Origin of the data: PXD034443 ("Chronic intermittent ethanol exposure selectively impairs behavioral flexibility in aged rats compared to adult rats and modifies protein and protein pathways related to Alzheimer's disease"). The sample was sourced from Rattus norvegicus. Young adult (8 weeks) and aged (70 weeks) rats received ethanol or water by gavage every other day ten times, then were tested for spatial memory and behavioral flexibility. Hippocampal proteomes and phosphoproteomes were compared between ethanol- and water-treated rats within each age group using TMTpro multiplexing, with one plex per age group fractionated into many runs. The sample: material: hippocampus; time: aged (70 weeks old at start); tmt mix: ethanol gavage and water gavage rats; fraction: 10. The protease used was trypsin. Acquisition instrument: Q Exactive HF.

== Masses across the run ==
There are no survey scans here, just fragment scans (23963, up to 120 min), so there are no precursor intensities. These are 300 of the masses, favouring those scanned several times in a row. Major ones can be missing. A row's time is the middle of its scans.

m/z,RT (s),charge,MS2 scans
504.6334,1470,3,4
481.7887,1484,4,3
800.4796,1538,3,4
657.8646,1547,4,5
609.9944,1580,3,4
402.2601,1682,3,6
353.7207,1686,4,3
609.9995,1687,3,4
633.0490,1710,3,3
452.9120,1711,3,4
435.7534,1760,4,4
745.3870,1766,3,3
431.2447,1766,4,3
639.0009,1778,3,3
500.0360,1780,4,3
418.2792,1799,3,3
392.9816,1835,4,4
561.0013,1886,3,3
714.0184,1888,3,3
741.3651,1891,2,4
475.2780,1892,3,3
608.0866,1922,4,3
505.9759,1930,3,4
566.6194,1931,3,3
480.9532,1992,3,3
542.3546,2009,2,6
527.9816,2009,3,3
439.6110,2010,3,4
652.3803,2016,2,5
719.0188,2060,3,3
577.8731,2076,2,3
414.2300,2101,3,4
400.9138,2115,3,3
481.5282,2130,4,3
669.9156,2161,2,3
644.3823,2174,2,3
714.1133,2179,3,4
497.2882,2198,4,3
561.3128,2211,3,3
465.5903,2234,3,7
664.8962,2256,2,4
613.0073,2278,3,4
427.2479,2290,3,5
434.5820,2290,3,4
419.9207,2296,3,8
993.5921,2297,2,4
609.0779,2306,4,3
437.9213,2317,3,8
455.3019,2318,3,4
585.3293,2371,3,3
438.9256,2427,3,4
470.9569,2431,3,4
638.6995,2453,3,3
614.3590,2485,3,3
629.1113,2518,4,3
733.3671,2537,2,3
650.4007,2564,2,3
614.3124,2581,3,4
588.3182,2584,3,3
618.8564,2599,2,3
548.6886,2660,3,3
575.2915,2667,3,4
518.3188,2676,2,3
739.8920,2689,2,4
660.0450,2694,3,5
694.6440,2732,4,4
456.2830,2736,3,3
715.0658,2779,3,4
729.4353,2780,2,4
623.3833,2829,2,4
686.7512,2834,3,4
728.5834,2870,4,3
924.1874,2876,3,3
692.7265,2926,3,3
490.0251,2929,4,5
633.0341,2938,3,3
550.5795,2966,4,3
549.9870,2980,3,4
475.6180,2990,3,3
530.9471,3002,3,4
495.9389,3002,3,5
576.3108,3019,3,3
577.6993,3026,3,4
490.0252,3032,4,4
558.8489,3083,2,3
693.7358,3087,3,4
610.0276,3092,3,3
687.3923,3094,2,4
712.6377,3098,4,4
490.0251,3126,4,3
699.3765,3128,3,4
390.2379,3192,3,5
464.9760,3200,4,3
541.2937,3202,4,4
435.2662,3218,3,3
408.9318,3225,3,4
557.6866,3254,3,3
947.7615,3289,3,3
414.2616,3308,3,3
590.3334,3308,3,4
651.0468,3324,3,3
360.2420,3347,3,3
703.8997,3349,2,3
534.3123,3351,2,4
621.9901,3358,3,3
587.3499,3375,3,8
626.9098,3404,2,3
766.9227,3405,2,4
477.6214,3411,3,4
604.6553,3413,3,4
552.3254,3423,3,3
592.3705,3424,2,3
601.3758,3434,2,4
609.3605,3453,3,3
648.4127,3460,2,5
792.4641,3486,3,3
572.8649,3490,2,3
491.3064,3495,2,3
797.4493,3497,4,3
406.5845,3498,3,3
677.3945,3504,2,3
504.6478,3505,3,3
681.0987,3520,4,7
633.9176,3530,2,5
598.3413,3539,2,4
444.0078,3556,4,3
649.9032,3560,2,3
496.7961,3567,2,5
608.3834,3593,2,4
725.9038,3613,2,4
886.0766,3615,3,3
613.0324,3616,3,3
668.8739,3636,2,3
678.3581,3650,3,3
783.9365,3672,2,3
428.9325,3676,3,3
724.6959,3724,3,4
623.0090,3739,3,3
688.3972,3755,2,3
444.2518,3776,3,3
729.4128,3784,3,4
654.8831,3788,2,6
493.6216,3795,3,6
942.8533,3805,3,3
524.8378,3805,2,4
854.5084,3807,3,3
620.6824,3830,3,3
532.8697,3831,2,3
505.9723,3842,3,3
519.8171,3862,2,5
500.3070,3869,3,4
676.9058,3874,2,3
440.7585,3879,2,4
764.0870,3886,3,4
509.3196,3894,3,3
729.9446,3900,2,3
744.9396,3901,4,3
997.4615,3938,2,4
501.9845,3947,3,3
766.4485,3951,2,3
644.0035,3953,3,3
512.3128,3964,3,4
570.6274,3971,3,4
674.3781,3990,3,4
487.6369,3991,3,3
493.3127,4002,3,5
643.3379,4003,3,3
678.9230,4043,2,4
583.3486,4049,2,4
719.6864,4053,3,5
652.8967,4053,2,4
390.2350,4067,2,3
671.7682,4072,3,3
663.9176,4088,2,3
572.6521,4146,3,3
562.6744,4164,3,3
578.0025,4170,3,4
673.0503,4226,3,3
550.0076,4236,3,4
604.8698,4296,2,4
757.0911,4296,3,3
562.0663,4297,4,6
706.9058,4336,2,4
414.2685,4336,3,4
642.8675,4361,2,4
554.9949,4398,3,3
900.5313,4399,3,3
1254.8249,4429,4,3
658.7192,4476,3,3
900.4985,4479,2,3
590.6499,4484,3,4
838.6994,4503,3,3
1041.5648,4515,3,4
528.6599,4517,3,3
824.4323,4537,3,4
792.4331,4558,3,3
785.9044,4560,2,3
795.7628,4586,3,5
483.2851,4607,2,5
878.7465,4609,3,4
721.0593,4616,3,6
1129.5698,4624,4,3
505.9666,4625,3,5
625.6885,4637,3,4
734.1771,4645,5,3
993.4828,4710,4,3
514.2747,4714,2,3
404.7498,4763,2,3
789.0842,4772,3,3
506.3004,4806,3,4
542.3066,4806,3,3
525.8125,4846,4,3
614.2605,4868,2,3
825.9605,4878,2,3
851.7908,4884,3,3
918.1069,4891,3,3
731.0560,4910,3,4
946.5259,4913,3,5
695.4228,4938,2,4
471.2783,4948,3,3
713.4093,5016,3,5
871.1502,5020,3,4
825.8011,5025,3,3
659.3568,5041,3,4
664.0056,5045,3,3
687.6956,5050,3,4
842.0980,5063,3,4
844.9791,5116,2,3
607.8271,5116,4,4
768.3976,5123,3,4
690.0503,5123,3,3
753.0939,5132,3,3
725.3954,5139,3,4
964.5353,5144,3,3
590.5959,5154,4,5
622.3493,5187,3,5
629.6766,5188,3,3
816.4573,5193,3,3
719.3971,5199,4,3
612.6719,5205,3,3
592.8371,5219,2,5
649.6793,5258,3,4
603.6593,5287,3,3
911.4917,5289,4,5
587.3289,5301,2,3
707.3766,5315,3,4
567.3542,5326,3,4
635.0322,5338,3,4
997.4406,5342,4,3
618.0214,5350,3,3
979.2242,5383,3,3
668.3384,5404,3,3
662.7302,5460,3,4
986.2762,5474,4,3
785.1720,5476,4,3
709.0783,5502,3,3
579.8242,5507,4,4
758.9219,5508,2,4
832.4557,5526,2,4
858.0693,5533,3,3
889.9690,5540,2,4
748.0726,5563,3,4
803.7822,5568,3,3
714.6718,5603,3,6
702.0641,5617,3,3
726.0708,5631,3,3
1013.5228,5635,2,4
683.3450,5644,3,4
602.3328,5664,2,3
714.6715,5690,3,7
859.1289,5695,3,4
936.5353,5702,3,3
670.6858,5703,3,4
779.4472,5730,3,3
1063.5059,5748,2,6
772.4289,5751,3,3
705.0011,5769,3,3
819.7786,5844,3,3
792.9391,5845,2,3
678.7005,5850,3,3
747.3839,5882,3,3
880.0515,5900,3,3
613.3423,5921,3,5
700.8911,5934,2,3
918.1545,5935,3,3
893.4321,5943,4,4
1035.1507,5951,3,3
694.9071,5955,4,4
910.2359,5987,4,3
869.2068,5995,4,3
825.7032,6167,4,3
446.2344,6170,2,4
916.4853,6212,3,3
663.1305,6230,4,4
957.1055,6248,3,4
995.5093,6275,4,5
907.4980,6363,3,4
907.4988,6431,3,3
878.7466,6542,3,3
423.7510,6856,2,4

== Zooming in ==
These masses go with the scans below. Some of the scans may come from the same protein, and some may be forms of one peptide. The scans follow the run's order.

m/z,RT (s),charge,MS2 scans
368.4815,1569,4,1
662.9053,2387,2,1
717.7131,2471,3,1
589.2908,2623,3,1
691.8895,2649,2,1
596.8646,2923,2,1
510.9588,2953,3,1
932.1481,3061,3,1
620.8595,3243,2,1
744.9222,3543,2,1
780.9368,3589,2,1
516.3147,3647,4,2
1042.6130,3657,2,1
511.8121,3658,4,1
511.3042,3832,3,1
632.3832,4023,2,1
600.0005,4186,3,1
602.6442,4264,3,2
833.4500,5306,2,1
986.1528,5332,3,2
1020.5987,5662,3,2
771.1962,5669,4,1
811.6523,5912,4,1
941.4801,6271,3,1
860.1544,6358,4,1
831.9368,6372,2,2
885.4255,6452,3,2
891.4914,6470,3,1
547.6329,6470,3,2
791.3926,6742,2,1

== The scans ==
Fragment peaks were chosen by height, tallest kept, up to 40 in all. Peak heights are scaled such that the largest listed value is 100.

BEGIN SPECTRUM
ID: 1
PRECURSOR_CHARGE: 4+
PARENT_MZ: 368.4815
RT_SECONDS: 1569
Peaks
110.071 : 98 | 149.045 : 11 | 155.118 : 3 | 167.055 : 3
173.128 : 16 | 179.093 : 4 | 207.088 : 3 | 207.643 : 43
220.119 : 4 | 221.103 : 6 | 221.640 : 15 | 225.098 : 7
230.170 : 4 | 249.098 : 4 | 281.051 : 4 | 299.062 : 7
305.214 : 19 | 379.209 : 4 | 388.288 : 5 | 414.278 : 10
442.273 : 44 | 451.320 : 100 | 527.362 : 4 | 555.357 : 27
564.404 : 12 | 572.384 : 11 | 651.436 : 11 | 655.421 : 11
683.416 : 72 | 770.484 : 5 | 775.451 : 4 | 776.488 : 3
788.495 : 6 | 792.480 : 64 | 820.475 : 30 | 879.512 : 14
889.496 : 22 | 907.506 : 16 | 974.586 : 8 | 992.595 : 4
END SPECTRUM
Ions assigned:
y1	451.320
y2	564.404
y3	651.436
y4	788.495
b1	442.273
b1 2+	221.640
b2	555.357
b3	683.416
b4	820.475
b5	907.506
y4-H2O	770.484
b5-H2O	889.496
a1	414.278
a2	527.362
a3	655.421
a4	792.480
a5	879.512
int HS-H2O	207.088
int HS	225.098
int LQH	379.209
immonium H	110.071
tag ion	305.214
Putative IDs:
1) [+304.2071]-HLQHSIK[+304.2071] [99%]
Source protein: Adhesion G protein-coupled receptor B3 (Adgrb3, D4A831)

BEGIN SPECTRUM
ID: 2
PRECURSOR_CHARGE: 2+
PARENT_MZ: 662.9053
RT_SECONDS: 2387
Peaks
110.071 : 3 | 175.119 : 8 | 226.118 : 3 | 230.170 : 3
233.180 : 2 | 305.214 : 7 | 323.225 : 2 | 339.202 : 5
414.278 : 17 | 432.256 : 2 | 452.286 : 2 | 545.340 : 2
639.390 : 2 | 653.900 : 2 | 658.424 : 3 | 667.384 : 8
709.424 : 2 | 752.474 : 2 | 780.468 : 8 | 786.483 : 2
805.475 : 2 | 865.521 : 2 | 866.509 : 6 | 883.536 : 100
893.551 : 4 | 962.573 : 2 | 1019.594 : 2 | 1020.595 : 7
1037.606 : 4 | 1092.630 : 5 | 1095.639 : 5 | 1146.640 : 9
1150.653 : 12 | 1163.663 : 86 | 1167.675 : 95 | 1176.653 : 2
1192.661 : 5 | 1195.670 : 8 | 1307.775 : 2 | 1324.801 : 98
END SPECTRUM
Ions assigned:
y1	175.119
y4	432.256
y5	545.340
y6	658.424
y7	786.483
y8	883.536
b3	667.384
b4	780.468
b5	893.551
b7	1037.606
y8-H2O	865.521
y8-NH3	866.509
b6-H2O	962.573
b7-H2O	1019.594
a1	414.278
a3	639.390
a4	752.474
parent-H2O 2+	653.900
parent	1324.801
int PQL	339.202
int PQLL	452.286
immonium H	110.071
tag ion	305.214
Putative IDs:
1) [+304.2071]-HPQLLSGIR [99%]
Source protein: Adenosylhomocysteinase (Ahcy, P10760)

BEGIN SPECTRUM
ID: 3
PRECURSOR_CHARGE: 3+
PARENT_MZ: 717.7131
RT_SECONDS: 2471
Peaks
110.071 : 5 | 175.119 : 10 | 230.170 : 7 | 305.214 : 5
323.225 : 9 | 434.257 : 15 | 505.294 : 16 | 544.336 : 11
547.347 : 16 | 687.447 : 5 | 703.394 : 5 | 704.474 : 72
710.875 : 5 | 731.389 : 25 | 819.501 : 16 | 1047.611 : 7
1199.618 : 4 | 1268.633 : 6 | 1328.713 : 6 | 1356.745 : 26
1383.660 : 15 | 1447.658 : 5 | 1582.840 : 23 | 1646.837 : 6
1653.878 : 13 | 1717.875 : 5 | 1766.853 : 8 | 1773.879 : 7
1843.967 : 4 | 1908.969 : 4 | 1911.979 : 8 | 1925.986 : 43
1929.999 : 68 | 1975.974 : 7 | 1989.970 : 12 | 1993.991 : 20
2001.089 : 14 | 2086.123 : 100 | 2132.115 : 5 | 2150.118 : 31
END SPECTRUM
Ions assigned:
y1	175.119
y3	704.474
y4	819.501
y6	1047.611
y9 2+	710.875
y11	1646.837
y12	1717.875
b1	434.257
b2	505.294
b4	731.389
b10	1447.658
y3-NH3	687.447
y9-CH4SO	1356.745
y11-CH4SO	1582.840
y12-CH4SO	1653.878
b9-CH4SO	1268.633
b10-CH4SO	1383.660
a4	703.394
tag ion	305.214
Putative IDs:
1) [+304.2071]-EAPEPM[+15.9949]ELDDPK[+304.2071]R [99%]
Source protein: Signal transducer and activator of transcription 1 (Stat1, A0A0G2JX93)

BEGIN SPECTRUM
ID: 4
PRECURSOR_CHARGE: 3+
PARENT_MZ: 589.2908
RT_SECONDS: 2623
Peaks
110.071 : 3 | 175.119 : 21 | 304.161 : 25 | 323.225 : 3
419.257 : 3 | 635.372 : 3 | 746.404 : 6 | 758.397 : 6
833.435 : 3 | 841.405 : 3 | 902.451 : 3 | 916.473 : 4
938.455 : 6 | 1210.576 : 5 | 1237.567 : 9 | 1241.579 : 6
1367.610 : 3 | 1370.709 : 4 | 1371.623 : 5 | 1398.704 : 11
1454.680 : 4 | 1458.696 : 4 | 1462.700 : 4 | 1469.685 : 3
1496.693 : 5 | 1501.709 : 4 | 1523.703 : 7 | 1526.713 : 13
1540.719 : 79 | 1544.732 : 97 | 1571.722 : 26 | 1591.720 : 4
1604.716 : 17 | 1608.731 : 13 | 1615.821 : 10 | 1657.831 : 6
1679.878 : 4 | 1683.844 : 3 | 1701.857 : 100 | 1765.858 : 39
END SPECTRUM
Ions assigned:
y1	175.119
y2	304.161
y6	746.404
y7	833.435
b4	635.372
b11	1462.700
y8-CH4SO	916.473
b11-CH4SO	1398.704
parent	1765.858
Putative IDs:
1) [+304.2071]-TGTAEM[+15.9949]SSILEER with a sodium ion in place of a proton (+21.982 Da); the site is not settled [40%]
2) another sequence or form [60%]
Source protein: ATP synthase F(1) complex subunit alpha, mitochondrial (Atp5f1a, P15999), if the peptide is right

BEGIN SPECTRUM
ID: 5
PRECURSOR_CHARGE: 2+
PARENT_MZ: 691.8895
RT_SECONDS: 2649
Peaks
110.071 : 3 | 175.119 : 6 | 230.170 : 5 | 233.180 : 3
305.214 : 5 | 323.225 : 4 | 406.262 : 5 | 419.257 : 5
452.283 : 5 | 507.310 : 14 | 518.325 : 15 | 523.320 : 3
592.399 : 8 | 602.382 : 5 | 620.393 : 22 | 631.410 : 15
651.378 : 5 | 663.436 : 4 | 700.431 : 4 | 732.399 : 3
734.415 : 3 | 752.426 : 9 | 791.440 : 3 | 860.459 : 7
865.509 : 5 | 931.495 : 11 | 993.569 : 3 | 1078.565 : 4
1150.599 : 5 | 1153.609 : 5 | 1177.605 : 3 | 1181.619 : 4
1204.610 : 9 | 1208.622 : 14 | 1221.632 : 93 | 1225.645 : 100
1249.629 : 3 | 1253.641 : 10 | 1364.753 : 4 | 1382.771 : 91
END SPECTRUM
Ions assigned:
y1	175.119
y6	732.399
y7	860.459
y8	931.495
b1	452.283
b2	523.320
b3	651.378
b4	752.426
b5	865.509
b6	993.569
b4-H2O	734.415
parent	1382.771
tag ion	305.214
Putative IDs:
1) [+304.2071]-FAQTLQQSR [90%]
Source protein: Transitional endoplasmic reticulum ATPase (Vcp, P46462)

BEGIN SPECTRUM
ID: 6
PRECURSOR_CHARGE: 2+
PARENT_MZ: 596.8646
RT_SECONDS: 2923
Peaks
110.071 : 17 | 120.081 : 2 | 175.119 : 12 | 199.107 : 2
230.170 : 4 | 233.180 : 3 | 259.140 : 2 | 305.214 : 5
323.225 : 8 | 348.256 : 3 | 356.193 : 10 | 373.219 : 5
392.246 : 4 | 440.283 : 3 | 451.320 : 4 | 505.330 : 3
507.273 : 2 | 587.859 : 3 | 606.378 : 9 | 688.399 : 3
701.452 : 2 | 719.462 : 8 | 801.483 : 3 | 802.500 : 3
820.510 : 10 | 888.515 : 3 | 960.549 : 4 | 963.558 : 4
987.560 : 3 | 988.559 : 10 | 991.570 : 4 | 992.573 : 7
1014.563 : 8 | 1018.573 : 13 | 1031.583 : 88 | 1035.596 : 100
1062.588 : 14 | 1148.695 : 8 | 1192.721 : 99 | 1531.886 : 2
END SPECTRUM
Ions assigned:
y1	175.119
y3	373.219
y6	688.399
y7	801.483
b1	392.246
b2	505.330
b3	606.378
b4	719.462
b5	820.510
y2-NH3	259.140
y3-NH3	356.193
b4-H2O	701.452
b5-H2O	802.500
parent-H2O 2+	587.859
parent	1192.721
tag ion	305.214
Putative IDs:
1) [+304.2071]-SLTLTPTR [99%]
Source protein: Coiled coil domain containing 88A (Ccdc88a, A0ABK0LW68)

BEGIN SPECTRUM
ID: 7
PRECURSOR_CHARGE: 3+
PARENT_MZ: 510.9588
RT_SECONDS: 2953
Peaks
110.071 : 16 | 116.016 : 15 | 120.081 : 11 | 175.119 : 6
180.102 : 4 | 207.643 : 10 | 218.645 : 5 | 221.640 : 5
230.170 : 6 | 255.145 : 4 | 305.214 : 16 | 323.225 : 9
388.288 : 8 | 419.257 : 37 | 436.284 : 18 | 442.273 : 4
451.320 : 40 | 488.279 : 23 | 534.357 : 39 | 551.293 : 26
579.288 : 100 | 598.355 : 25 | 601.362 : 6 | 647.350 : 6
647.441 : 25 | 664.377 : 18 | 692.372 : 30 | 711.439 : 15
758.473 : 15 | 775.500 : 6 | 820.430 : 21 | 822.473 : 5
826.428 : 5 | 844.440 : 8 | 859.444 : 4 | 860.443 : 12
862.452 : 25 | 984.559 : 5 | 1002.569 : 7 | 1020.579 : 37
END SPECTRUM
Ions assigned:
y1	451.320
y2	598.355
y3	711.439
b1	419.257
b2	579.288
b3	692.372
b4	820.430
y2-CH4SO	534.357
y3-CH4SO	647.441
y4-CH4SO	775.500
y4-NH3	822.473
a2	551.293
a3	664.377
tag ion	305.214
Putative IDs:
1) [+304.2071]-NC[+57.0215]IQLM[+15.9949]K[+304.2071] [99%]
Source protein: Tripeptidyl-peptidase 2 (Tpp2, Q64560)

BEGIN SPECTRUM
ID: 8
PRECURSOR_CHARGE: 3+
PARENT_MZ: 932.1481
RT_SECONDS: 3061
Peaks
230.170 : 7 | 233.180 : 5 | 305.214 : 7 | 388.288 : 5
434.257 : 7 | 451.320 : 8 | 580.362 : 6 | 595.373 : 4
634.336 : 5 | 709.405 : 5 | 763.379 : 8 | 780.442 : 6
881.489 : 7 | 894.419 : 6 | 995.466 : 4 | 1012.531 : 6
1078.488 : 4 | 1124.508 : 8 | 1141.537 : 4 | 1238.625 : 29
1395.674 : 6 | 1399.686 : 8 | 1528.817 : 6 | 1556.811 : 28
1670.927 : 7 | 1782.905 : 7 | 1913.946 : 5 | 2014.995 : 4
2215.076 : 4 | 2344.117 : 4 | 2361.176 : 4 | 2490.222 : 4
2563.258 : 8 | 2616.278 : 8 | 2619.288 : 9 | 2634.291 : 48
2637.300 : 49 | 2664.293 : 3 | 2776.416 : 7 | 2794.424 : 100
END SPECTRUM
Ions assigned:
y1	451.320
y2	580.362
y3	709.405
y4	780.442
y5	881.489
y6	1012.531
y8	1238.625
y9	1670.927
y15	2361.176
b1	434.257
b3	634.336
b4	763.379
b5	894.419
b6	995.466
b7	1124.508
b8	1556.811
b10	1782.905
b11	1913.946
b12	2014.995
b14	2215.076
b15	2344.117
a8	1528.817
parent	2794.424
tag ion	305.214
Putative IDs:
1) [+304.2071]-EAEEMTEK[+304.2071]PEMTAEEK[+304.2071] [99%]
Source protein: Cilia- and flagella-associated protein 36 (Cfap36, Q4V8E4)

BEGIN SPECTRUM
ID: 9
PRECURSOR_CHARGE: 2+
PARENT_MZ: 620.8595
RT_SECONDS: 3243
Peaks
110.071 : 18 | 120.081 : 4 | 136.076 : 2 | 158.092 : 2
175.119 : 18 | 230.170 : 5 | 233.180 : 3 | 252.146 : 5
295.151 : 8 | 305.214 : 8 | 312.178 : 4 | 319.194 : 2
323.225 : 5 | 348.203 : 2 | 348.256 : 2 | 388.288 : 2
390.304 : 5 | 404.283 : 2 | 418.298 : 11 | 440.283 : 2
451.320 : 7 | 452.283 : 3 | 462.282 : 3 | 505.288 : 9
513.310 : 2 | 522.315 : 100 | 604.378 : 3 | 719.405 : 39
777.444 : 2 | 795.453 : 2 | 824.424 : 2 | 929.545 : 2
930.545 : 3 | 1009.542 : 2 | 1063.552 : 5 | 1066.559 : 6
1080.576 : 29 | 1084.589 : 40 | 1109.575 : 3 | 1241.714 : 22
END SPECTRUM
Ions assigned:
y1	175.119
y2	312.178
y4	522.315
b1	418.298
b2	604.378
b3	719.405
b5	929.545
y1-NH3	158.092
y2-NH3	295.151
y4-NH3	505.288
a1	390.304
int PIH	348.203
immonium H	110.071
tag ion	305.214
Putative IDs:
1) [+304.2071]-IWDPIHR [99%]
Source protein: Tripeptidyl-peptidase 2 (Tpp2, Q64560)

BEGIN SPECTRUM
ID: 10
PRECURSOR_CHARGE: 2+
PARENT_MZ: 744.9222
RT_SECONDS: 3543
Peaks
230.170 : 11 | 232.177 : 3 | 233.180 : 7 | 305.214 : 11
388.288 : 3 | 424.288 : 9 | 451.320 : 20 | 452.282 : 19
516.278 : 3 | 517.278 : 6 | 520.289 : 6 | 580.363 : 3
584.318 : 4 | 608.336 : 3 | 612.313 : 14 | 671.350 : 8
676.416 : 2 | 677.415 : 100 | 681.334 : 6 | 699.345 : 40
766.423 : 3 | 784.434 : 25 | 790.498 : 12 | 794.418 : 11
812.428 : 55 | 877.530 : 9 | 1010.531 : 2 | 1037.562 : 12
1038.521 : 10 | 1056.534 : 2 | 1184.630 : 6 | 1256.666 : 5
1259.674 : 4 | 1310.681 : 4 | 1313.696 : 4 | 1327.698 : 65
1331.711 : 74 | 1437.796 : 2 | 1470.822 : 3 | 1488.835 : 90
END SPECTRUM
Ions assigned:
y1	451.320
y2	580.363
y3	677.415
y4	790.498
y5	877.530
y6	1037.562
b1	452.282
b2	612.313
b3	699.345
b4	812.428
b6	1038.521
b3-H2O	681.334
b4-H2O	794.418
a1	424.288
a2	584.318
a3	671.350
a4	784.434
a6	1010.531
parent	1488.835
tag ion	305.214
Putative IDs:
1) [+304.2071]-FC[+57.0215]SLPEK[+304.2071] [99%]
Source protein: Tripeptidyl-peptidase 2 (Tpp2, Q64560)

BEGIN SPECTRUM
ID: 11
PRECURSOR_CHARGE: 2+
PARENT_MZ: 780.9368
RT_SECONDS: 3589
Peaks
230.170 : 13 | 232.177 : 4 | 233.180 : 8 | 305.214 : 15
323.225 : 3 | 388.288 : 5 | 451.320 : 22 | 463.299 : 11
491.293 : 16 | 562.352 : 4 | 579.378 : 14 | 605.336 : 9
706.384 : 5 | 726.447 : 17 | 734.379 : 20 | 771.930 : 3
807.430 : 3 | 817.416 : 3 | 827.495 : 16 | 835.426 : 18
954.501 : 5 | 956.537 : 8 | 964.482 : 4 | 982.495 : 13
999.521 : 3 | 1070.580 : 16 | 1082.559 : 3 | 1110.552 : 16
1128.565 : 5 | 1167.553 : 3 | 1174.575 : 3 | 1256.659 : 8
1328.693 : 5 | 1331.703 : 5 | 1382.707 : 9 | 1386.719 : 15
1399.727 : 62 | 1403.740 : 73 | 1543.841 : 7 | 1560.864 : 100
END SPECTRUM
Ions assigned:
y1	451.320
y2	579.378
y3	726.447
y4	827.495
y5	956.537
y6	1070.580
b1	491.293
b2	605.336
b3	734.379
b4	835.426
b5	982.495
b6	1110.552
y2-NH3	562.352
b4-H2O	817.416
b5-H2O	964.482
a1	463.299
a3	706.384
a4	807.430
a5	954.501
a6	1082.559
parent-H2O 2+	771.930
parent	1560.864
tag ion	305.214
Putative IDs:
1) [+304.2071]-WNETFQK[+304.2071] [99%]
Source protein: Short chain dehydrogenase/reductase family 39U, member 1 (Sdr39u1, A0A8I6AMY4)

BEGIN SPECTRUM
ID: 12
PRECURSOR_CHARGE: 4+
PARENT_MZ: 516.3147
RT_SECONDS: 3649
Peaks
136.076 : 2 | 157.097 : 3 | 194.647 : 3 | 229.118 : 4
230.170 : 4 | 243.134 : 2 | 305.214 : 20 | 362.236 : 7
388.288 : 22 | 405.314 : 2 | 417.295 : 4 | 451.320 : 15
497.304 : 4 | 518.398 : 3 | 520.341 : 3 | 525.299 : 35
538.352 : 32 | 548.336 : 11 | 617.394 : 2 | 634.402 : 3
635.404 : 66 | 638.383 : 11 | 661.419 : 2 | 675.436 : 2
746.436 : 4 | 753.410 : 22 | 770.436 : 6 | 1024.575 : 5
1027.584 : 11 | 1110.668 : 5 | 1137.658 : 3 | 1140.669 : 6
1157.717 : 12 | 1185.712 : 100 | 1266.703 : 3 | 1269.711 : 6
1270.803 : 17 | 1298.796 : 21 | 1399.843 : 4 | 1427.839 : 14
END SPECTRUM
Ions assigned:
y1	451.320
y2	538.352
y3	635.404
b1	362.236
b2	525.299
b3	638.383
b4	753.410
b5	1185.712
b6	1298.796
b7	1427.839
y2-H2O	520.341
y3-H2O	617.394
y4-H2O	746.436
a2	497.304
a5	1157.717
a6	1270.803
a7	1399.843
int LD	229.118
int LE	243.134
int DK[+304.2071]	548.336
int LDK[+304.2071]	661.419
int K[+304.2071]LE	675.436
immonium Y	136.076
tag ion	305.214
Putative IDs:
1) [+304.2071]-GYLDK[+304.2071]LEPSK[+304.2071] [99%]
Source protein: ATP synthase F(1) complex subunit alpha, mitochondrial (Atp5f1a, P15999)

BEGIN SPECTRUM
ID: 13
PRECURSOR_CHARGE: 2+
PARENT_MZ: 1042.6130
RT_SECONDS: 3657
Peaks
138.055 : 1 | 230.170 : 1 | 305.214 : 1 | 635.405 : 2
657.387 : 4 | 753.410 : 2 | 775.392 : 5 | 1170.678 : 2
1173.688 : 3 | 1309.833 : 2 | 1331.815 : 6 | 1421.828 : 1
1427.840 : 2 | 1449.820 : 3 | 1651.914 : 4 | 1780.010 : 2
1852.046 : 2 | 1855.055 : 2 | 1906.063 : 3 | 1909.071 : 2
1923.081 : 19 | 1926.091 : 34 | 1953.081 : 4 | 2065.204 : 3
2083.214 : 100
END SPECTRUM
Ions assigned:
y3	635.405
y6	1331.815
b4	753.410
b7	1449.820
a7	1421.828
tag ion	305.214
Putative IDs:
1) [+304.2071]-GYLDK[+304.2071]LEPSK[+304.2071] and a sodium ion in place of a proton (+21.982 Da), position not fixed by the fragments [40%]
2) another sequence or form [60%]
Source protein: ATP synthase F(1) complex subunit alpha, mitochondrial (Atp5f1a, P15999), if the peptide is right

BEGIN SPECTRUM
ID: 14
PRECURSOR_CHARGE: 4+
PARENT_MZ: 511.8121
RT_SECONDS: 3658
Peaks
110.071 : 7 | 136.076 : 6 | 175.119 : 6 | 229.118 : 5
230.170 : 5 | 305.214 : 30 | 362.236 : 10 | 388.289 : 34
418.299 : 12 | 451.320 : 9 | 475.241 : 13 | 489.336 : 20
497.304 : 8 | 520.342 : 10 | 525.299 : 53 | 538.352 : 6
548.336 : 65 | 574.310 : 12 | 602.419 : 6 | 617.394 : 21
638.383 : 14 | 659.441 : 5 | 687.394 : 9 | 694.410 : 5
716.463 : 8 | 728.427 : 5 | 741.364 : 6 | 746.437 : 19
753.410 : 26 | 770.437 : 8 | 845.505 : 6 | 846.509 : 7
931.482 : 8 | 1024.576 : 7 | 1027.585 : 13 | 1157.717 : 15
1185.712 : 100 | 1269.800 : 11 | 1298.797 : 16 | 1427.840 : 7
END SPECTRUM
Compared with scan 12, the neutral mass is about 18.01 Da lighter. Recurring here: scan 12's b1, b2, b3, b4, b5, b6, b7 and y1. Moved by the same mass: scan 12's y2 to 520.342, y3 to 617.394.
Ions assigned:
y1	451.320
y2	520.342
y3	617.394
y4	746.437
b1	362.236
b2	525.299
b3	638.383
b4	753.410
b5	1185.712
b6	1298.797
b7	1427.840
y4-H2O	728.427
a2	497.304
a5	1157.717
int LD	229.118
int DK[+304.2071]	548.336
immonium Y	136.076
tag ion	305.214
Putative IDs:
1) [+304.2071]-GYLDK[+304.2071]LEPS[-18.0106]K[+304.2071] [80%]
2) another sequence or form [20%]
Source protein: ATP synthase F(1) complex subunit alpha, mitochondrial (Atp5f1a, P15999), if the peptide is right

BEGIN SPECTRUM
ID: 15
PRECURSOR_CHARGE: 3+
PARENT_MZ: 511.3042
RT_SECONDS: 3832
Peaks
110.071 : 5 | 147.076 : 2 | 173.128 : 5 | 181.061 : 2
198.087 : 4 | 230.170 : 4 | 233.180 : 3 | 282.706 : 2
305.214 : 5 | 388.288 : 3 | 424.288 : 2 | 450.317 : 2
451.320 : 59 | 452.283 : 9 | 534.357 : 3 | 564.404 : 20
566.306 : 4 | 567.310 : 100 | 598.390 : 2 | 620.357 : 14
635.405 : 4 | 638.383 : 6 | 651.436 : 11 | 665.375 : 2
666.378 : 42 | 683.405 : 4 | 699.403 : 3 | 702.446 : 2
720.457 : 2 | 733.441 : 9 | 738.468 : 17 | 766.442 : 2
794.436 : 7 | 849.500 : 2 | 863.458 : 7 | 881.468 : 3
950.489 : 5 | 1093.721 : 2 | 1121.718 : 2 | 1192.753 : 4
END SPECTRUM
Ions assigned:
y1	451.320
y2	564.404
y2 2+	282.706
y3	651.436
y4	738.468
b1	452.283
b2	567.310
b3	666.378
b4	794.436
b5	881.468
y4-H2O	720.457
y5-NH3	849.500
b5-H2O	863.458
b6-H2O	950.489
a1	424.288
a3	638.383
a4	766.442
tag ion	305.214
Putative IDs:
1) [+304.2071]-FDVQSSLK[+304.2071] [99%]
Source protein: Tripeptidyl-peptidase 2 (Tpp2, Q64560)

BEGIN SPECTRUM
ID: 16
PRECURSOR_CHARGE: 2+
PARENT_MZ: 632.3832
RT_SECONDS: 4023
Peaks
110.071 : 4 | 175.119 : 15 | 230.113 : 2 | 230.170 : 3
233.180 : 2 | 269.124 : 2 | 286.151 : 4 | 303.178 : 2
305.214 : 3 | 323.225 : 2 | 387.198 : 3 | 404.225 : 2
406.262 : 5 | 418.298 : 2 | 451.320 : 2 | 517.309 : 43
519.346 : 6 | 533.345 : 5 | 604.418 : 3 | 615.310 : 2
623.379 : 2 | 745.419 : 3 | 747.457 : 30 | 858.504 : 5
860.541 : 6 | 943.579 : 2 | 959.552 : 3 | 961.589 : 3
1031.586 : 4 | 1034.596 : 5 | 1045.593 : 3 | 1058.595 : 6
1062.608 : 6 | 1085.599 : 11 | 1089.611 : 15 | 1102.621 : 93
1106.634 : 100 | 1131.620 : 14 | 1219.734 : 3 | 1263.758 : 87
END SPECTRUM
Ions assigned:
y1	175.119
y2	303.178
y3	404.225
y4	517.309
y6	745.419
y7	858.504
b1	406.262
b2	519.346
b4	747.457
b5	860.541
b6	961.589
y2-NH3	286.151
y3-NH3	387.198
y5-NH3	615.310
b6-H2O	943.579
parent-H2O 2+	623.379
parent	1263.758
tag ion	305.214
Putative IDs:
1) [+304.2071]-TLLDLTQR [99%]
Source protein: Adhesion G protein-coupled receptor B3 (Adgrb3, D4A831)

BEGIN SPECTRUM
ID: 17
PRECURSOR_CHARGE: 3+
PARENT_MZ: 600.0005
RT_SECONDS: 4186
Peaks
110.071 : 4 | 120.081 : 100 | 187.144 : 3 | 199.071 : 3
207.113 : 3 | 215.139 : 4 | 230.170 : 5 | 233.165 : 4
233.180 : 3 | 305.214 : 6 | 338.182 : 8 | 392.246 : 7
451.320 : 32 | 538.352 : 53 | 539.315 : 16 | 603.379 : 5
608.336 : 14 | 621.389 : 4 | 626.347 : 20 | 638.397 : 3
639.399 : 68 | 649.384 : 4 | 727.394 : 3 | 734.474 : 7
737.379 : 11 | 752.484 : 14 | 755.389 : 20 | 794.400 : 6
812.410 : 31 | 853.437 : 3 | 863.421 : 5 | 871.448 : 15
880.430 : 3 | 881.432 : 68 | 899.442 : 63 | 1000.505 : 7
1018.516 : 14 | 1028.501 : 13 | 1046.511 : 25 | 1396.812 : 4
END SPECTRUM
Ions assigned:
y1	451.320
y2	538.352
y3	639.399
y4	752.484
b1	392.246
b2	539.315
b3	626.347
b4	755.389
b5	812.410
b6	899.442
b7	1046.511
y3-H2O	621.389
y4-H2O	734.474
b3-H2O	608.336
b4-H2O	737.379
b5-H2O	794.400
b6-H2O	881.432
b7-H2O	1028.501
a4	727.394
a6	871.448
a7	1018.516
int LT-CO	187.144
int LT	215.139
immonium F	120.081
tag ion	305.214
Putative IDs:
1) [+304.2071]-SFSEGSFLTSK[+304.2071] [99%]
Source protein: Oxysterol-binding protein (Osbp2, D3ZHG4)

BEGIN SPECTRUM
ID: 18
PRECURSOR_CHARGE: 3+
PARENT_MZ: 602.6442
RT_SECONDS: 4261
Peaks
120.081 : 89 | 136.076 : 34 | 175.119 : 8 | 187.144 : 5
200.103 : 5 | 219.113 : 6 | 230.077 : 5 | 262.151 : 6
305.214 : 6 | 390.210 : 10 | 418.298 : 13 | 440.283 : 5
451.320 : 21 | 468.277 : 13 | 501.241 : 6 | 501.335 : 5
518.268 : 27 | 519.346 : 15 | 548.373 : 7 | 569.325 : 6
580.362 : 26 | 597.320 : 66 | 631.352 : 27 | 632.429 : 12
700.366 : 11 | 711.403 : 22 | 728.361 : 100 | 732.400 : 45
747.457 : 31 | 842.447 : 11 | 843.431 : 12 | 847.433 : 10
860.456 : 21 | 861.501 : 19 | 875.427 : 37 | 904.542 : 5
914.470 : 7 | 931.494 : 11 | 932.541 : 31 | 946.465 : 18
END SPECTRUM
Against scan 5, this peptide measures about 423.15 Da heavier. Recurring here: scan 5's y1, y6, y7 and y8. Shifted by that mass: that scan's b1 to 875.427 (b4 here), b2 to 946.465 (b5 here).
Ions assigned:
y1	175.119
y2	262.151
y3	390.210
y4	518.268
y5	631.352
y6	732.400
y7	860.456
y8	931.494
b1	468.277
b2	597.320
b3	728.361
b4	875.427
b5	946.465
y4-NH3	501.241
y7-H2O	842.447
y7-NH3	843.431
y8-NH3	914.470
a1	440.283
a2	569.325
a3	700.366
a4	847.433
int AQ	200.103
int FA	219.113
immonium F	120.081
immonium Y	136.076
tag ion	305.214
Putative IDs:
1) [+304.2071]-YEMFAQTLQQSR [99%]
Source protein: Transitional endoplasmic reticulum ATPase (Vcp, P46462)

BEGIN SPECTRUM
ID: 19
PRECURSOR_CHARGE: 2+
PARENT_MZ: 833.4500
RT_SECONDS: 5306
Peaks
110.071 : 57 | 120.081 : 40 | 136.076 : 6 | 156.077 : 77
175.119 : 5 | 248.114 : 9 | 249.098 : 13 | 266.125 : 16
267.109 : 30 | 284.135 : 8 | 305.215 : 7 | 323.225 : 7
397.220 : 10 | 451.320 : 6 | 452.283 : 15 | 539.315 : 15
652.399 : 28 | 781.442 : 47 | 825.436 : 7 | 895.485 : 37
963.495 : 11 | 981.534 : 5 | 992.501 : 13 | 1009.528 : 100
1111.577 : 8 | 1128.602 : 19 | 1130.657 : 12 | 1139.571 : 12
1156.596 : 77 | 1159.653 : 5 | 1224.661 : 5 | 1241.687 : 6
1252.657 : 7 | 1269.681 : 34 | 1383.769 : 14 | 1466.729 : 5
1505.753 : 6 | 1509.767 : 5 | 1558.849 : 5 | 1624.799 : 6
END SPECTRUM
Ions assigned:
y1	156.077
y2	284.135
y3	397.220
b1	452.283
b2	539.315
b3	652.399
b4	781.442
b5	895.485
b6	1009.528
b7	1156.596
b8	1269.681
y2-H2O	266.125
y2-NH3	267.109
b6-NH3	992.501
b7-NH3	1139.571
b8-NH3	1252.657
a6	981.534
a7	1128.602
a8	1241.687
immonium H	110.071
immonium F	120.081
tag ion	305.215
Putative IDs:
1) [+304.2071]-FSLENNFLLQH [99%]
Source protein: Signal transducer and activator of transcription 1 (Stat1, A0A0G2JX93)

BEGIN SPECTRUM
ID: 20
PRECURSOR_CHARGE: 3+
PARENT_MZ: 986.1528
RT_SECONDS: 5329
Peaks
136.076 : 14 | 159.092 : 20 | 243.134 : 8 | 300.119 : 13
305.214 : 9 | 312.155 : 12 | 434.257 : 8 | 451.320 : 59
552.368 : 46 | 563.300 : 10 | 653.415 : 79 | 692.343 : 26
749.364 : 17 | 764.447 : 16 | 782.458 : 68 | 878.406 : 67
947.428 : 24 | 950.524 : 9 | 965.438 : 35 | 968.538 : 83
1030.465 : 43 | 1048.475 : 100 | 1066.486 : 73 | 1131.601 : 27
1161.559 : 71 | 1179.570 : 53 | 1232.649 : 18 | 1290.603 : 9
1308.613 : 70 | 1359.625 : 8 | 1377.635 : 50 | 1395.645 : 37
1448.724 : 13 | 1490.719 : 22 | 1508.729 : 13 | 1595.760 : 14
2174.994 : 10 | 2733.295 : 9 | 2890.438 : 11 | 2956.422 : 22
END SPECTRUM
Ions assigned:
y1	451.320
y2	552.368
y3	653.415
y4	782.458
y5	968.538
y6	1131.601
y7	1232.649
y9	1448.724
b1	434.257
b2	563.300
b3	692.343
b4	749.364
b5	878.406
b6	965.438
b7	1066.486
b8	1179.570
b9	1308.613
b10	1395.645
b11	1508.729
b12	1595.760
b16	2174.994
y4-H2O	764.447
y5-H2O	950.524
b6-H2O	947.428
b7-H2O	1048.475
b8-H2O	1161.559
b9-H2O	1290.603
b10-H2O	1377.635
b11-H2O	1490.719
int LE	243.134
immonium Y	136.076
immonium W	159.092
tag ion	305.214
Putative IDs:
1) [+304.2071]-EEEGESTLESLSETYWETTK[+304.2071] [99%]
Source protein: Tripeptidyl-peptidase 2 (Tpp2, Q64560)

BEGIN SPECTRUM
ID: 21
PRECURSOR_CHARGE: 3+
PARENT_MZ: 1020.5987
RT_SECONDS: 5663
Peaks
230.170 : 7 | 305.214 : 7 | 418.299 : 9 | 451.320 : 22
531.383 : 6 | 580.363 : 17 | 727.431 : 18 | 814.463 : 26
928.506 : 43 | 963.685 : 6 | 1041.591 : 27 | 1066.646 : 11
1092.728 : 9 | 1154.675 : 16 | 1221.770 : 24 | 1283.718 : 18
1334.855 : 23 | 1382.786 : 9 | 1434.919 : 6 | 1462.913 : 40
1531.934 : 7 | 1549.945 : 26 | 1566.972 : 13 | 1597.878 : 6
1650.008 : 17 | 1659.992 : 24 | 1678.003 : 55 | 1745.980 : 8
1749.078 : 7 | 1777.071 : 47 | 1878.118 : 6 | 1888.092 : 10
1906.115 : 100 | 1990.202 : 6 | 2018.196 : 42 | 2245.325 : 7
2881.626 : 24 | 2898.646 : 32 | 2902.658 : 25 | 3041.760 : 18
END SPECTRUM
Ions assigned:
y1	451.320
y2	580.363
y3	727.431
y4	814.463
y5	928.506
y6	1041.591
y7	1154.675
y8	1283.718
y9	1382.786
y11	1597.878
b1	418.299
b2	531.383
b3	963.685
b4	1092.728
b5	1221.770
b6	1334.855
b7	1462.913
b8	1549.945
b9	1678.003
b10	1777.071
b11	1906.115
b13 2+	1066.646
b8-H2O	1531.934
b9-H2O	1659.992
b11-H2O	1888.092
a7	1434.919
a9	1650.008
a10	1749.078
a11	1878.118
tag ion	305.214
Putative IDs:
1) [+304.2071]-LIK[+304.2071]EELQSQVELLNSFEK[+304.2071] [99%]
Source protein: Tripeptidyl-peptidase 2 (Tpp2, Q64560)

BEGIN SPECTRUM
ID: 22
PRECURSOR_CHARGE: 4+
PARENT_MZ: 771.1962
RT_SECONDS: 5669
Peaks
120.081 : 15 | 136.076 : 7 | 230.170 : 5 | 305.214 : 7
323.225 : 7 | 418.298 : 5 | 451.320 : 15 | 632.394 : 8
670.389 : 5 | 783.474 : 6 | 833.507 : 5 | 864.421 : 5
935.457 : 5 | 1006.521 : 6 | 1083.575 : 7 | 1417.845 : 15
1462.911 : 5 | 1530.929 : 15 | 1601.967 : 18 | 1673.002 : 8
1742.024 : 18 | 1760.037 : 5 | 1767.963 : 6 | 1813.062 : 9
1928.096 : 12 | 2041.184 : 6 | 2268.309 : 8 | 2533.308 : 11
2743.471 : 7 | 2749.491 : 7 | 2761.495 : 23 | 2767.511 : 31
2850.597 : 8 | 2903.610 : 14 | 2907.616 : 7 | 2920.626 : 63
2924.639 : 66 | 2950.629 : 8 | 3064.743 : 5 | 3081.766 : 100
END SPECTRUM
Ions assigned:
y1	451.320
b1	418.298
b7	1462.911
b11	1928.096
b12	2041.184
b14	2268.309
b10-NH3	1760.037
parent	3081.766
immonium F	120.081
tag ion	305.214
Putative IDs:
1) [+304.2071]-LIK[+304.2071]EELQSQVELLNSFEK[+304.2071] with a sodium ion in place of a proton (+21.982 Da) (unlocalised) [40%]
2) another sequence or form [60%]
Source protein: Tripeptidyl-peptidase 2 (Tpp2, Q64560), if the peptide is right

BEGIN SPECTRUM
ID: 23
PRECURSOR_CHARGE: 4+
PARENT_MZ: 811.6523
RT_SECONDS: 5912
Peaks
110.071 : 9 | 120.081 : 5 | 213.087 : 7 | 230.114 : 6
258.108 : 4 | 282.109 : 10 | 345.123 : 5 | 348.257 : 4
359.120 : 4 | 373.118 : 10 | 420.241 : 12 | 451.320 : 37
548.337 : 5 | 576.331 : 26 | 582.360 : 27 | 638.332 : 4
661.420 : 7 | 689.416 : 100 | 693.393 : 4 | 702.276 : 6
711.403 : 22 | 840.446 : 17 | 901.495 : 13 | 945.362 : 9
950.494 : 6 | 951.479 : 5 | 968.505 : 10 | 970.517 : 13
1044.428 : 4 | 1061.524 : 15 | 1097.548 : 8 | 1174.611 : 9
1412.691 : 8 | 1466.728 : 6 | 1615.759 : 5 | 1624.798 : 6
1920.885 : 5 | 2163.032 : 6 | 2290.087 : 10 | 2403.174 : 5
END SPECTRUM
Ions assigned:
y1	451.320
y2	582.360
y3	711.403
y4	840.446
y5	968.505
y6	1097.548
y9	1412.691
b1	420.241
b3	576.331
b4	689.416
b6	901.495
b7	1061.524
b8	1174.611
y3-H2O	693.393
y5-H2O	950.494
y5-NH3	951.479
b13-H2O	1615.759
a3	548.337
a4	661.420
int PD	213.087
int EQ-CO	230.114
int EQ	258.108
int DGAD	359.120
int PDC[+57.0215]	373.118
int PDC[+57.0215]LTD	702.276
Putative IDs:
1) [+304.2071]-N[+0.9840]GVLPDC[+57.0215]LTDGADVVSDLEQEEMK[+304.2071] [99%]
Source protein: Cilia- and flagella-associated protein 36 (Cfap36, Q4V8E4)

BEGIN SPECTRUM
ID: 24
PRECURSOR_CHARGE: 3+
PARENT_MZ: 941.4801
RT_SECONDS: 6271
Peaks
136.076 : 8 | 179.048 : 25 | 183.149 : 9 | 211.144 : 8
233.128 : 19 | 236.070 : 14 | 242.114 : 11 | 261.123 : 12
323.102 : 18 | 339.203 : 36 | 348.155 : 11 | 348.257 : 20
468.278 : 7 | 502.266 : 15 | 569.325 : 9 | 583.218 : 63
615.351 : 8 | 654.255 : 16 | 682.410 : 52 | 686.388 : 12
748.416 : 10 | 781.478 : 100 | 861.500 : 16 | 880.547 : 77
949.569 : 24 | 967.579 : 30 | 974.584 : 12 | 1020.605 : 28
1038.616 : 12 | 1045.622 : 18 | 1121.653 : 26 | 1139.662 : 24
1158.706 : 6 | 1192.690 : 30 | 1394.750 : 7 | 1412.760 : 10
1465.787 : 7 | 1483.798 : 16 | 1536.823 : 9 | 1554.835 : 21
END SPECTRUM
Ions assigned:
y1	179.048
y2	236.070
y3	323.102
y5	583.218
y6	654.255
b1	468.278
b2	569.325
b3	682.410
b4	781.478
b5	880.547
b6	967.579
b7	1038.616
b8	1139.662
b11	1412.760
b12	1483.798
b13	1554.835
b6-H2O	949.569
b7-H2O	1020.605
b8-H2O	1121.653
b9-H2O	1192.690
b11-H2O	1394.750
b12-H2O	1465.787
b13-H2O	1536.823
int PL-CO	183.149
int PL	211.144
int PY-CO	233.128
int PY	261.123
int PLQ	339.203
int PYS	348.155
int PLQY	502.266
int PLQYL	615.351
int PLQYLA	686.388
immonium Y	136.076
Putative IDs:
1) [+304.2071]-YTIVVSATASDAAPLQYLAPYSGC[+57.0215] [99%]
Source protein: ATP synthase F(1) complex subunit alpha, mitochondrial (Atp5f1a, P15999)

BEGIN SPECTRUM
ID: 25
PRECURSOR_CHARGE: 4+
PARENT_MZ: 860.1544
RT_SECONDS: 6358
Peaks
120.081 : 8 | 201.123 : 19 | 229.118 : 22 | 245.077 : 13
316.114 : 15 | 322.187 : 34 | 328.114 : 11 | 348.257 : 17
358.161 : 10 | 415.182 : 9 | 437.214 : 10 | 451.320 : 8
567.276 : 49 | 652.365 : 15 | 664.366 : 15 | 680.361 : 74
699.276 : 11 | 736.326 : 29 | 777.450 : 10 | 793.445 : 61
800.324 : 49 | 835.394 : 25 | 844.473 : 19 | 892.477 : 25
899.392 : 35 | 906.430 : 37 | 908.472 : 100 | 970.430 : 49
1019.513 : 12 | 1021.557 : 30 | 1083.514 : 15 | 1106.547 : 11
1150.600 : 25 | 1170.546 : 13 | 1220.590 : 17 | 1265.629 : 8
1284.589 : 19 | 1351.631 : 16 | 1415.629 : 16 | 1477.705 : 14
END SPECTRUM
Ions assigned:
y2	322.187
y3	437.214
y5	699.276
y6	800.324
y7	899.392
y8	970.430
y9	1083.514
y10	1170.546
y11	1284.589
y12	1415.629
b2	567.276
b3	680.361
b4	793.445
b5	908.472
b6	1021.557
b7	1150.600
b8	1265.629
y6-CH4SO	736.326
y7-CH4SO	835.394
y8-CH4SO	906.430
y9-CH4SO	1019.513
y10-CH4SO	1106.547
y11-CH4SO	1220.590
y12-CH4SO	1351.631
b5-CH4SO	844.473
b10-H2O	1477.705
a3	652.365
int SL	201.123
int DL	229.118
int ED	245.077
int DAE	316.114
int DLE	358.161
int DAEV	415.182
immonium F	120.081
Putative IDs:
1) [+304.2071]-M[+15.9949]DLIDLEDETIDAEVMNSLAVTM[+15.9949]DDFR [99%]
Source protein: Transitional endoplasmic reticulum ATPase (Vcp, P46462)

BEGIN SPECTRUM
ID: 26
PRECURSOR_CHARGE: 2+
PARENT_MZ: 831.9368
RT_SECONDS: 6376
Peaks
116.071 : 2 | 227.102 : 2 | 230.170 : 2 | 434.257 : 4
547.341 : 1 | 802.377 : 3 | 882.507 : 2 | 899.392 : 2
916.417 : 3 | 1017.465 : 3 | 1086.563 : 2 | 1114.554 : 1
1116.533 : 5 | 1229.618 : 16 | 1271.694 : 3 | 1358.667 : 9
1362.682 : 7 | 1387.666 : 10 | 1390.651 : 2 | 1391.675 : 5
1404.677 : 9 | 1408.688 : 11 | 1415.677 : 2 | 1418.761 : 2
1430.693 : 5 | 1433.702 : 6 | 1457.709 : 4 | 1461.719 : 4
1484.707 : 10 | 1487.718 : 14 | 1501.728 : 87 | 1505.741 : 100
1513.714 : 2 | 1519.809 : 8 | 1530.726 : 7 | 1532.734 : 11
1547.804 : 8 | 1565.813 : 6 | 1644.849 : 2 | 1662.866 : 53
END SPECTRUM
Ions assigned: none made
Putative IDs: unassigned

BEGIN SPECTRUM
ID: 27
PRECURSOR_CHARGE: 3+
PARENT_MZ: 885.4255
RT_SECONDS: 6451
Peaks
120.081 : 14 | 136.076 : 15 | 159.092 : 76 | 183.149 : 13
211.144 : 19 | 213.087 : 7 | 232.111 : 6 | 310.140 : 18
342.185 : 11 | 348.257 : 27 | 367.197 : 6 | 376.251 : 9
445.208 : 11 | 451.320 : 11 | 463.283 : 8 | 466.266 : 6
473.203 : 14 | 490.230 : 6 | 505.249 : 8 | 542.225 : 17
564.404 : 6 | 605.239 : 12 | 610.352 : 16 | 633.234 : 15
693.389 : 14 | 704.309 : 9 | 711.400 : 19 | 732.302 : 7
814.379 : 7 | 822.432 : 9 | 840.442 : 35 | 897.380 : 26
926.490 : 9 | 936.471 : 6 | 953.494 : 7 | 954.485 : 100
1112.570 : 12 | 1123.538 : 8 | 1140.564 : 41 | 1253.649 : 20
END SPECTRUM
Ions assigned:
y7	897.380
b1	376.251
b2	463.283
b3	610.352
b4	711.400
b5	840.442
b6	954.485
b7	1140.564
b8	1253.649
b4-H2O	693.389
b5-H2O	822.432
b6-H2O	936.471
b7-NH3	1123.538
a1	348.257
a6	926.490
a7	1112.570
int LP-CO	183.149
int LP	211.144
int PD	213.087
int PPD	310.140
int PIM	342.185
int YPPD	473.203
int PIMY	505.249
int PPDYC[+57.0215]	633.234
int PPDYC[+57.0215]V	732.302
immonium F	120.081
immonium Y	136.076
immonium W	159.092
Putative IDs:
1) [+304.2071]-ASFTENWLPIMYPPDYC[+57.0215]VF [99%]
Source protein: Tripeptidyl-peptidase 2 (Tpp2, Q64560)

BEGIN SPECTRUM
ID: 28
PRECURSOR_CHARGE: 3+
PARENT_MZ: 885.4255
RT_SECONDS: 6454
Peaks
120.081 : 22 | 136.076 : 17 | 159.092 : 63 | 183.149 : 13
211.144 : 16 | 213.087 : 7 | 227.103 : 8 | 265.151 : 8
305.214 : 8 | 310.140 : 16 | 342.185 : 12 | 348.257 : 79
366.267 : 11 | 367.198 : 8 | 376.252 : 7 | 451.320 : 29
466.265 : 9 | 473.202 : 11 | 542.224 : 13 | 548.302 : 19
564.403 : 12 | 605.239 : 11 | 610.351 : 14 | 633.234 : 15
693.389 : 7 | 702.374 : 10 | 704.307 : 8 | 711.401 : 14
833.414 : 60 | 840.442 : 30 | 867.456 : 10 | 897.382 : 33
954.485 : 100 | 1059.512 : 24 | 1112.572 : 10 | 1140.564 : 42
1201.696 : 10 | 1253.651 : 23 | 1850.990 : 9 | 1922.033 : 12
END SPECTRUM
Same precursor as scan 27 and at about the same time. Recurring here: scan 27's b1, b3, b4, b5, b6, b7, b8 and y7.
Ions assigned:
y7	897.382
b1	376.252
b3	610.351
b4	711.401
b5	840.442
b6	954.485
b7	1140.564
b8	1253.651
b4-H2O	693.389
a1	348.257
a7	1112.572
int LP-CO	183.149
int LP	211.144
int PD	213.087
int PPD	310.140
int PIM	342.185
int YPPD	473.202
int PPDYC[+57.0215]	633.234
immonium F	120.081
immonium Y	136.076
immonium W	159.092
tag ion	305.214
Putative IDs:
1) [+304.2071]-ASFTENWLPIMYPPDYC[+57.0215]VF [99%]
Source protein: Tripeptidyl-peptidase 2 (Tpp2, Q64560)

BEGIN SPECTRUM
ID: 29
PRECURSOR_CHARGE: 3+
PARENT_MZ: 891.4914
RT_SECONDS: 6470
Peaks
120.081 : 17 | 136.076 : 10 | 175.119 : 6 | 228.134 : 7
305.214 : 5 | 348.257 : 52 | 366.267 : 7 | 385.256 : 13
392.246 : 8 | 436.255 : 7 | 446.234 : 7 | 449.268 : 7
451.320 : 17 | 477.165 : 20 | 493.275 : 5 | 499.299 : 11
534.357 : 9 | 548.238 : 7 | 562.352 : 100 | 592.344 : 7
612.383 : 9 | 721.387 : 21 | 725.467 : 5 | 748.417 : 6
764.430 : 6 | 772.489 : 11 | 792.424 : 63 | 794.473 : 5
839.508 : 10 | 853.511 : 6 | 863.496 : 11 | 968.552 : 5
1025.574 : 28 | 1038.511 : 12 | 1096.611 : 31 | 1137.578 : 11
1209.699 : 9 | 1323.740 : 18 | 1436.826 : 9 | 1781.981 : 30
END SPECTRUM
Ions assigned:
y1	175.119
y3	385.256
y4	499.299
y5	612.383
y6	725.467
y7	839.508
y8	968.552
y9	1025.574
y10	1096.611
y11	1209.699
y12	1323.740
y13	1436.826
b1	392.246
b2	449.268
b3	562.352
b5	772.489
b7	1038.511
b8	1137.578
a3	534.357
int IN	228.134
int PLC[+47.9847]D	477.165
tag ion	305.214
Putative IDs:
1) [+304.2071]-SGLPLC[+47.9847]DVVINLAGENILNPLR [90%]
Source protein: Short chain dehydrogenase/reductase family 39U, member 1 (Sdr39u1, A0A8I6AMY4)

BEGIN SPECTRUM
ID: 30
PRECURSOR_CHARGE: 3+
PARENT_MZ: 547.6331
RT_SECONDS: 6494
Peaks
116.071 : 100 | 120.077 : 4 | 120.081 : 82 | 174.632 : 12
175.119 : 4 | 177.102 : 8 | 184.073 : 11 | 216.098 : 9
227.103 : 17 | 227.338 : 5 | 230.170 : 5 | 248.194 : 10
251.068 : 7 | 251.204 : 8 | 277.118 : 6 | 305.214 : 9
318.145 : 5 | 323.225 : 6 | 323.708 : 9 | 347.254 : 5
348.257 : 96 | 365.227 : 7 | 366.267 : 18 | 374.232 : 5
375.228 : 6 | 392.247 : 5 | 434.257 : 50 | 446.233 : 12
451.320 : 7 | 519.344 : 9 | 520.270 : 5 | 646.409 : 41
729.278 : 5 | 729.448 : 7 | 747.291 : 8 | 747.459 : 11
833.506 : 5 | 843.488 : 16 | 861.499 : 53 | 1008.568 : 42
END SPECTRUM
Ions assigned:
y1	116.071
b1	434.257
b3	646.409
b4	747.459
b5	861.499
b6	1008.568
y2-H2O	227.103
b4-H2O	729.448
b5-H2O	843.488
a2	519.344
a5	833.506
int TN	216.098
int FE	277.118
immonium F	120.081
tag ion	305.214
Putative IDs:
1) [+304.2071]-EIVTNFLAGFEP [99%]
Source protein: ATP synthase F(1) complex subunit alpha, mitochondrial (Atp5f1a, P15999)

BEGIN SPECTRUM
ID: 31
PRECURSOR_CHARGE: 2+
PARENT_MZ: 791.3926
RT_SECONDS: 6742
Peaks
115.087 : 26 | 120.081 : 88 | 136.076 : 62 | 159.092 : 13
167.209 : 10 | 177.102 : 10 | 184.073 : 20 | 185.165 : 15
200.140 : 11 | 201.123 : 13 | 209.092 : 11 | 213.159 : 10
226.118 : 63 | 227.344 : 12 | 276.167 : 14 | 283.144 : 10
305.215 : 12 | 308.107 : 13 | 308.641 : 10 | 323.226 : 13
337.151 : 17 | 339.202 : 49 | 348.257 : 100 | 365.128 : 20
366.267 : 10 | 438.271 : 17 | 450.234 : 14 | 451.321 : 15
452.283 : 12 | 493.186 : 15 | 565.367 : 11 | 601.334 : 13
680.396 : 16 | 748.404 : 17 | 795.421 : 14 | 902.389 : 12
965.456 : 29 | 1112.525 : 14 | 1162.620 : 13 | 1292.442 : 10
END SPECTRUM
Ions assigned: none made
Putative IDs: unassigned

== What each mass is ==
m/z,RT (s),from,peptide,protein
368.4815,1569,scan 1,[+304.2071]-HLQHSIK[+304.2071],Adgrb3
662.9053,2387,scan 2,[+304.2071]-HPQLLSGIR,Ahcy
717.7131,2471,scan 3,[+304.2071]-EAPEPM[+15.9949]ELDDPK[+304.2071]R,Stat1
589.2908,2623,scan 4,[+304.2071]-TGTAEM[+15.9949]SSILEER with a sodium ion in place of a proton (+21.982 Da) (unlocalised) (only a guess),"Atp5f1a, if the peptide is right"
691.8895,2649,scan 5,[+304.2071]-FAQTLQQSR,Vcp
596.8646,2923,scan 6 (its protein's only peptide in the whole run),[+304.2071]-SLTLTPTR,Ccdc88a (rests on one peptide)
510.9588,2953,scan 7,[+304.2071]-NC[+57.0215]IQLM[+15.9949]K[+304.2071],Tpp2
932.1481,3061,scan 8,[+304.2071]-EAEEMTEK[+304.2071]PEMTAEEK[+304.2071],Cfap36
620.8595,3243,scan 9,[+304.2071]-IWDPIHR,Tpp2
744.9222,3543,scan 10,[+304.2071]-FC[+57.0215]SLPEK[+304.2071],Tpp2
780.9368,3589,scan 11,[+304.2071]-WNETFQK[+304.2071],Sdr39u1
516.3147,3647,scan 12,[+304.2071]-GYLDK[+304.2071]LEPSK[+304.2071],Atp5f1a
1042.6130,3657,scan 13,[+304.2071]-GYLDK[+304.2071]LEPSK[+304.2071] with a sodium ion in place of a proton (+21.982 Da) (unlocalised) (only a guess),"Atp5f1a, if the peptide is right"
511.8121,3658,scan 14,[+304.2071]-GYLDK[+304.2071]LEPS[-18.0106]K[+304.2071] (uncertain),"Atp5f1a, if the peptide is right"
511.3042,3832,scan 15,[+304.2071]-FDVQSSLK[+304.2071],Tpp2
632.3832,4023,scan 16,[+304.2071]-TLLDLTQR,Adgrb3
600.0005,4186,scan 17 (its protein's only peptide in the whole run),[+304.2071]-SFSEGSFLTSK[+304.2071],Osbp2 (rests on one peptide)
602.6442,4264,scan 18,[+304.2071]-YEMFAQTLQQSR,Vcp
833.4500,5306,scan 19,[+304.2071]-FSLENNFLLQH,Stat1
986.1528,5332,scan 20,[+304.2071]-EEEGESTLESLSETYWETTK[+304.2071],Tpp2
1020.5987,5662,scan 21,[+304.2071]-LIK[+304.2071]EELQSQVELLNSFEK[+304.2071],Tpp2
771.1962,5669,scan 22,"[+304.2071]-LIK[+304.2071]EELQSQVELLNSFEK[+304.2071], carrying a sodium ion in place of a proton (+21.982 Da) at an undetermined site (only a guess)","Tpp2, if the peptide is right"
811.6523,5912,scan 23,[+304.2071]-N[+0.9840]GVLPDC[+57.0215]LTDGADVVSDLEQEEMK[+304.2071],Cfap36
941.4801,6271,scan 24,[+304.2071]-YTIVVSATASDAAPLQYLAPYSGC[+57.0215],Atp5f1a
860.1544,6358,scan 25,[+304.2071]-M[+15.9949]DLIDLEDETIDAEVMNSLAVTM[+15.9949]DDFR,Vcp
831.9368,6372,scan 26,unlabelled,-
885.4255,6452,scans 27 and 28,[+304.2071]-ASFTENWLPIMYPPDYC[+57.0215]VF,Tpp2
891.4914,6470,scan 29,[+304.2071]-SGLPLC[+47.9847]DVVINLAGENILNPLR,Sdr39u1
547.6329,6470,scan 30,[+304.2071]-EIVTNFLAGFEP,Atp5f1a
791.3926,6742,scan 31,unlabelled,-

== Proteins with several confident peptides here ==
- Scans 1 and 16: 2 peptides of Adhesion G protein-coupled receptor B3 (Adgrb3, D4A831). These scans cover residues 574-580 and 601-608 of its 1522 residues.
- Scans 3 and 19: 2 peptides of Signal transducer and activator of transcription 1 (Stat1, A0A0G2JX93). These scans cover residues 515-525 and 1084-1096 of its 1205 residues.
- Scans 5, 18 and 25: 3 peptides of Transitional endoplasmic reticulum ATPase (Vcp, P46462). These scans cover residues 427-453 and 755-766 of its 806 residues.
- Scans 7, 9, 10, 15, 20, 21, 27 and 28: 7 peptides of Tripeptidyl-peptidase 2 (Tpp2, Q64560). These scans cover residues 137-143, 169-186, 709-715, 773-780, 1153-1172, 1217-1223 and 1231-1249 of its 1249 residues. Scan 22 may belong here too.
- Scans 8 and 23: 2 peptides of Cilia- and flagella-associated protein 36 (Cfap36, Q4V8E4). These scans cover residues 132-155 and 308-323 of its 343 residues.
- Scans 11 and 29: 2 peptides of Short chain dehydrogenase/reductase family 39U, member 1 (Sdr39u1, A0A8I6AMY4). These scans cover residues 80-101 and 103-109 of its 327 residues.
- Scans 12, 24 and 30: 3 peptides of ATP synthase F(1) complex subunit alpha, mitochondrial (Atp5f1a, P15999). These scans cover residues 271-294, 494-503 and 542-553 of its 553 residues. Scans 4, 13 and 14 may belong here too.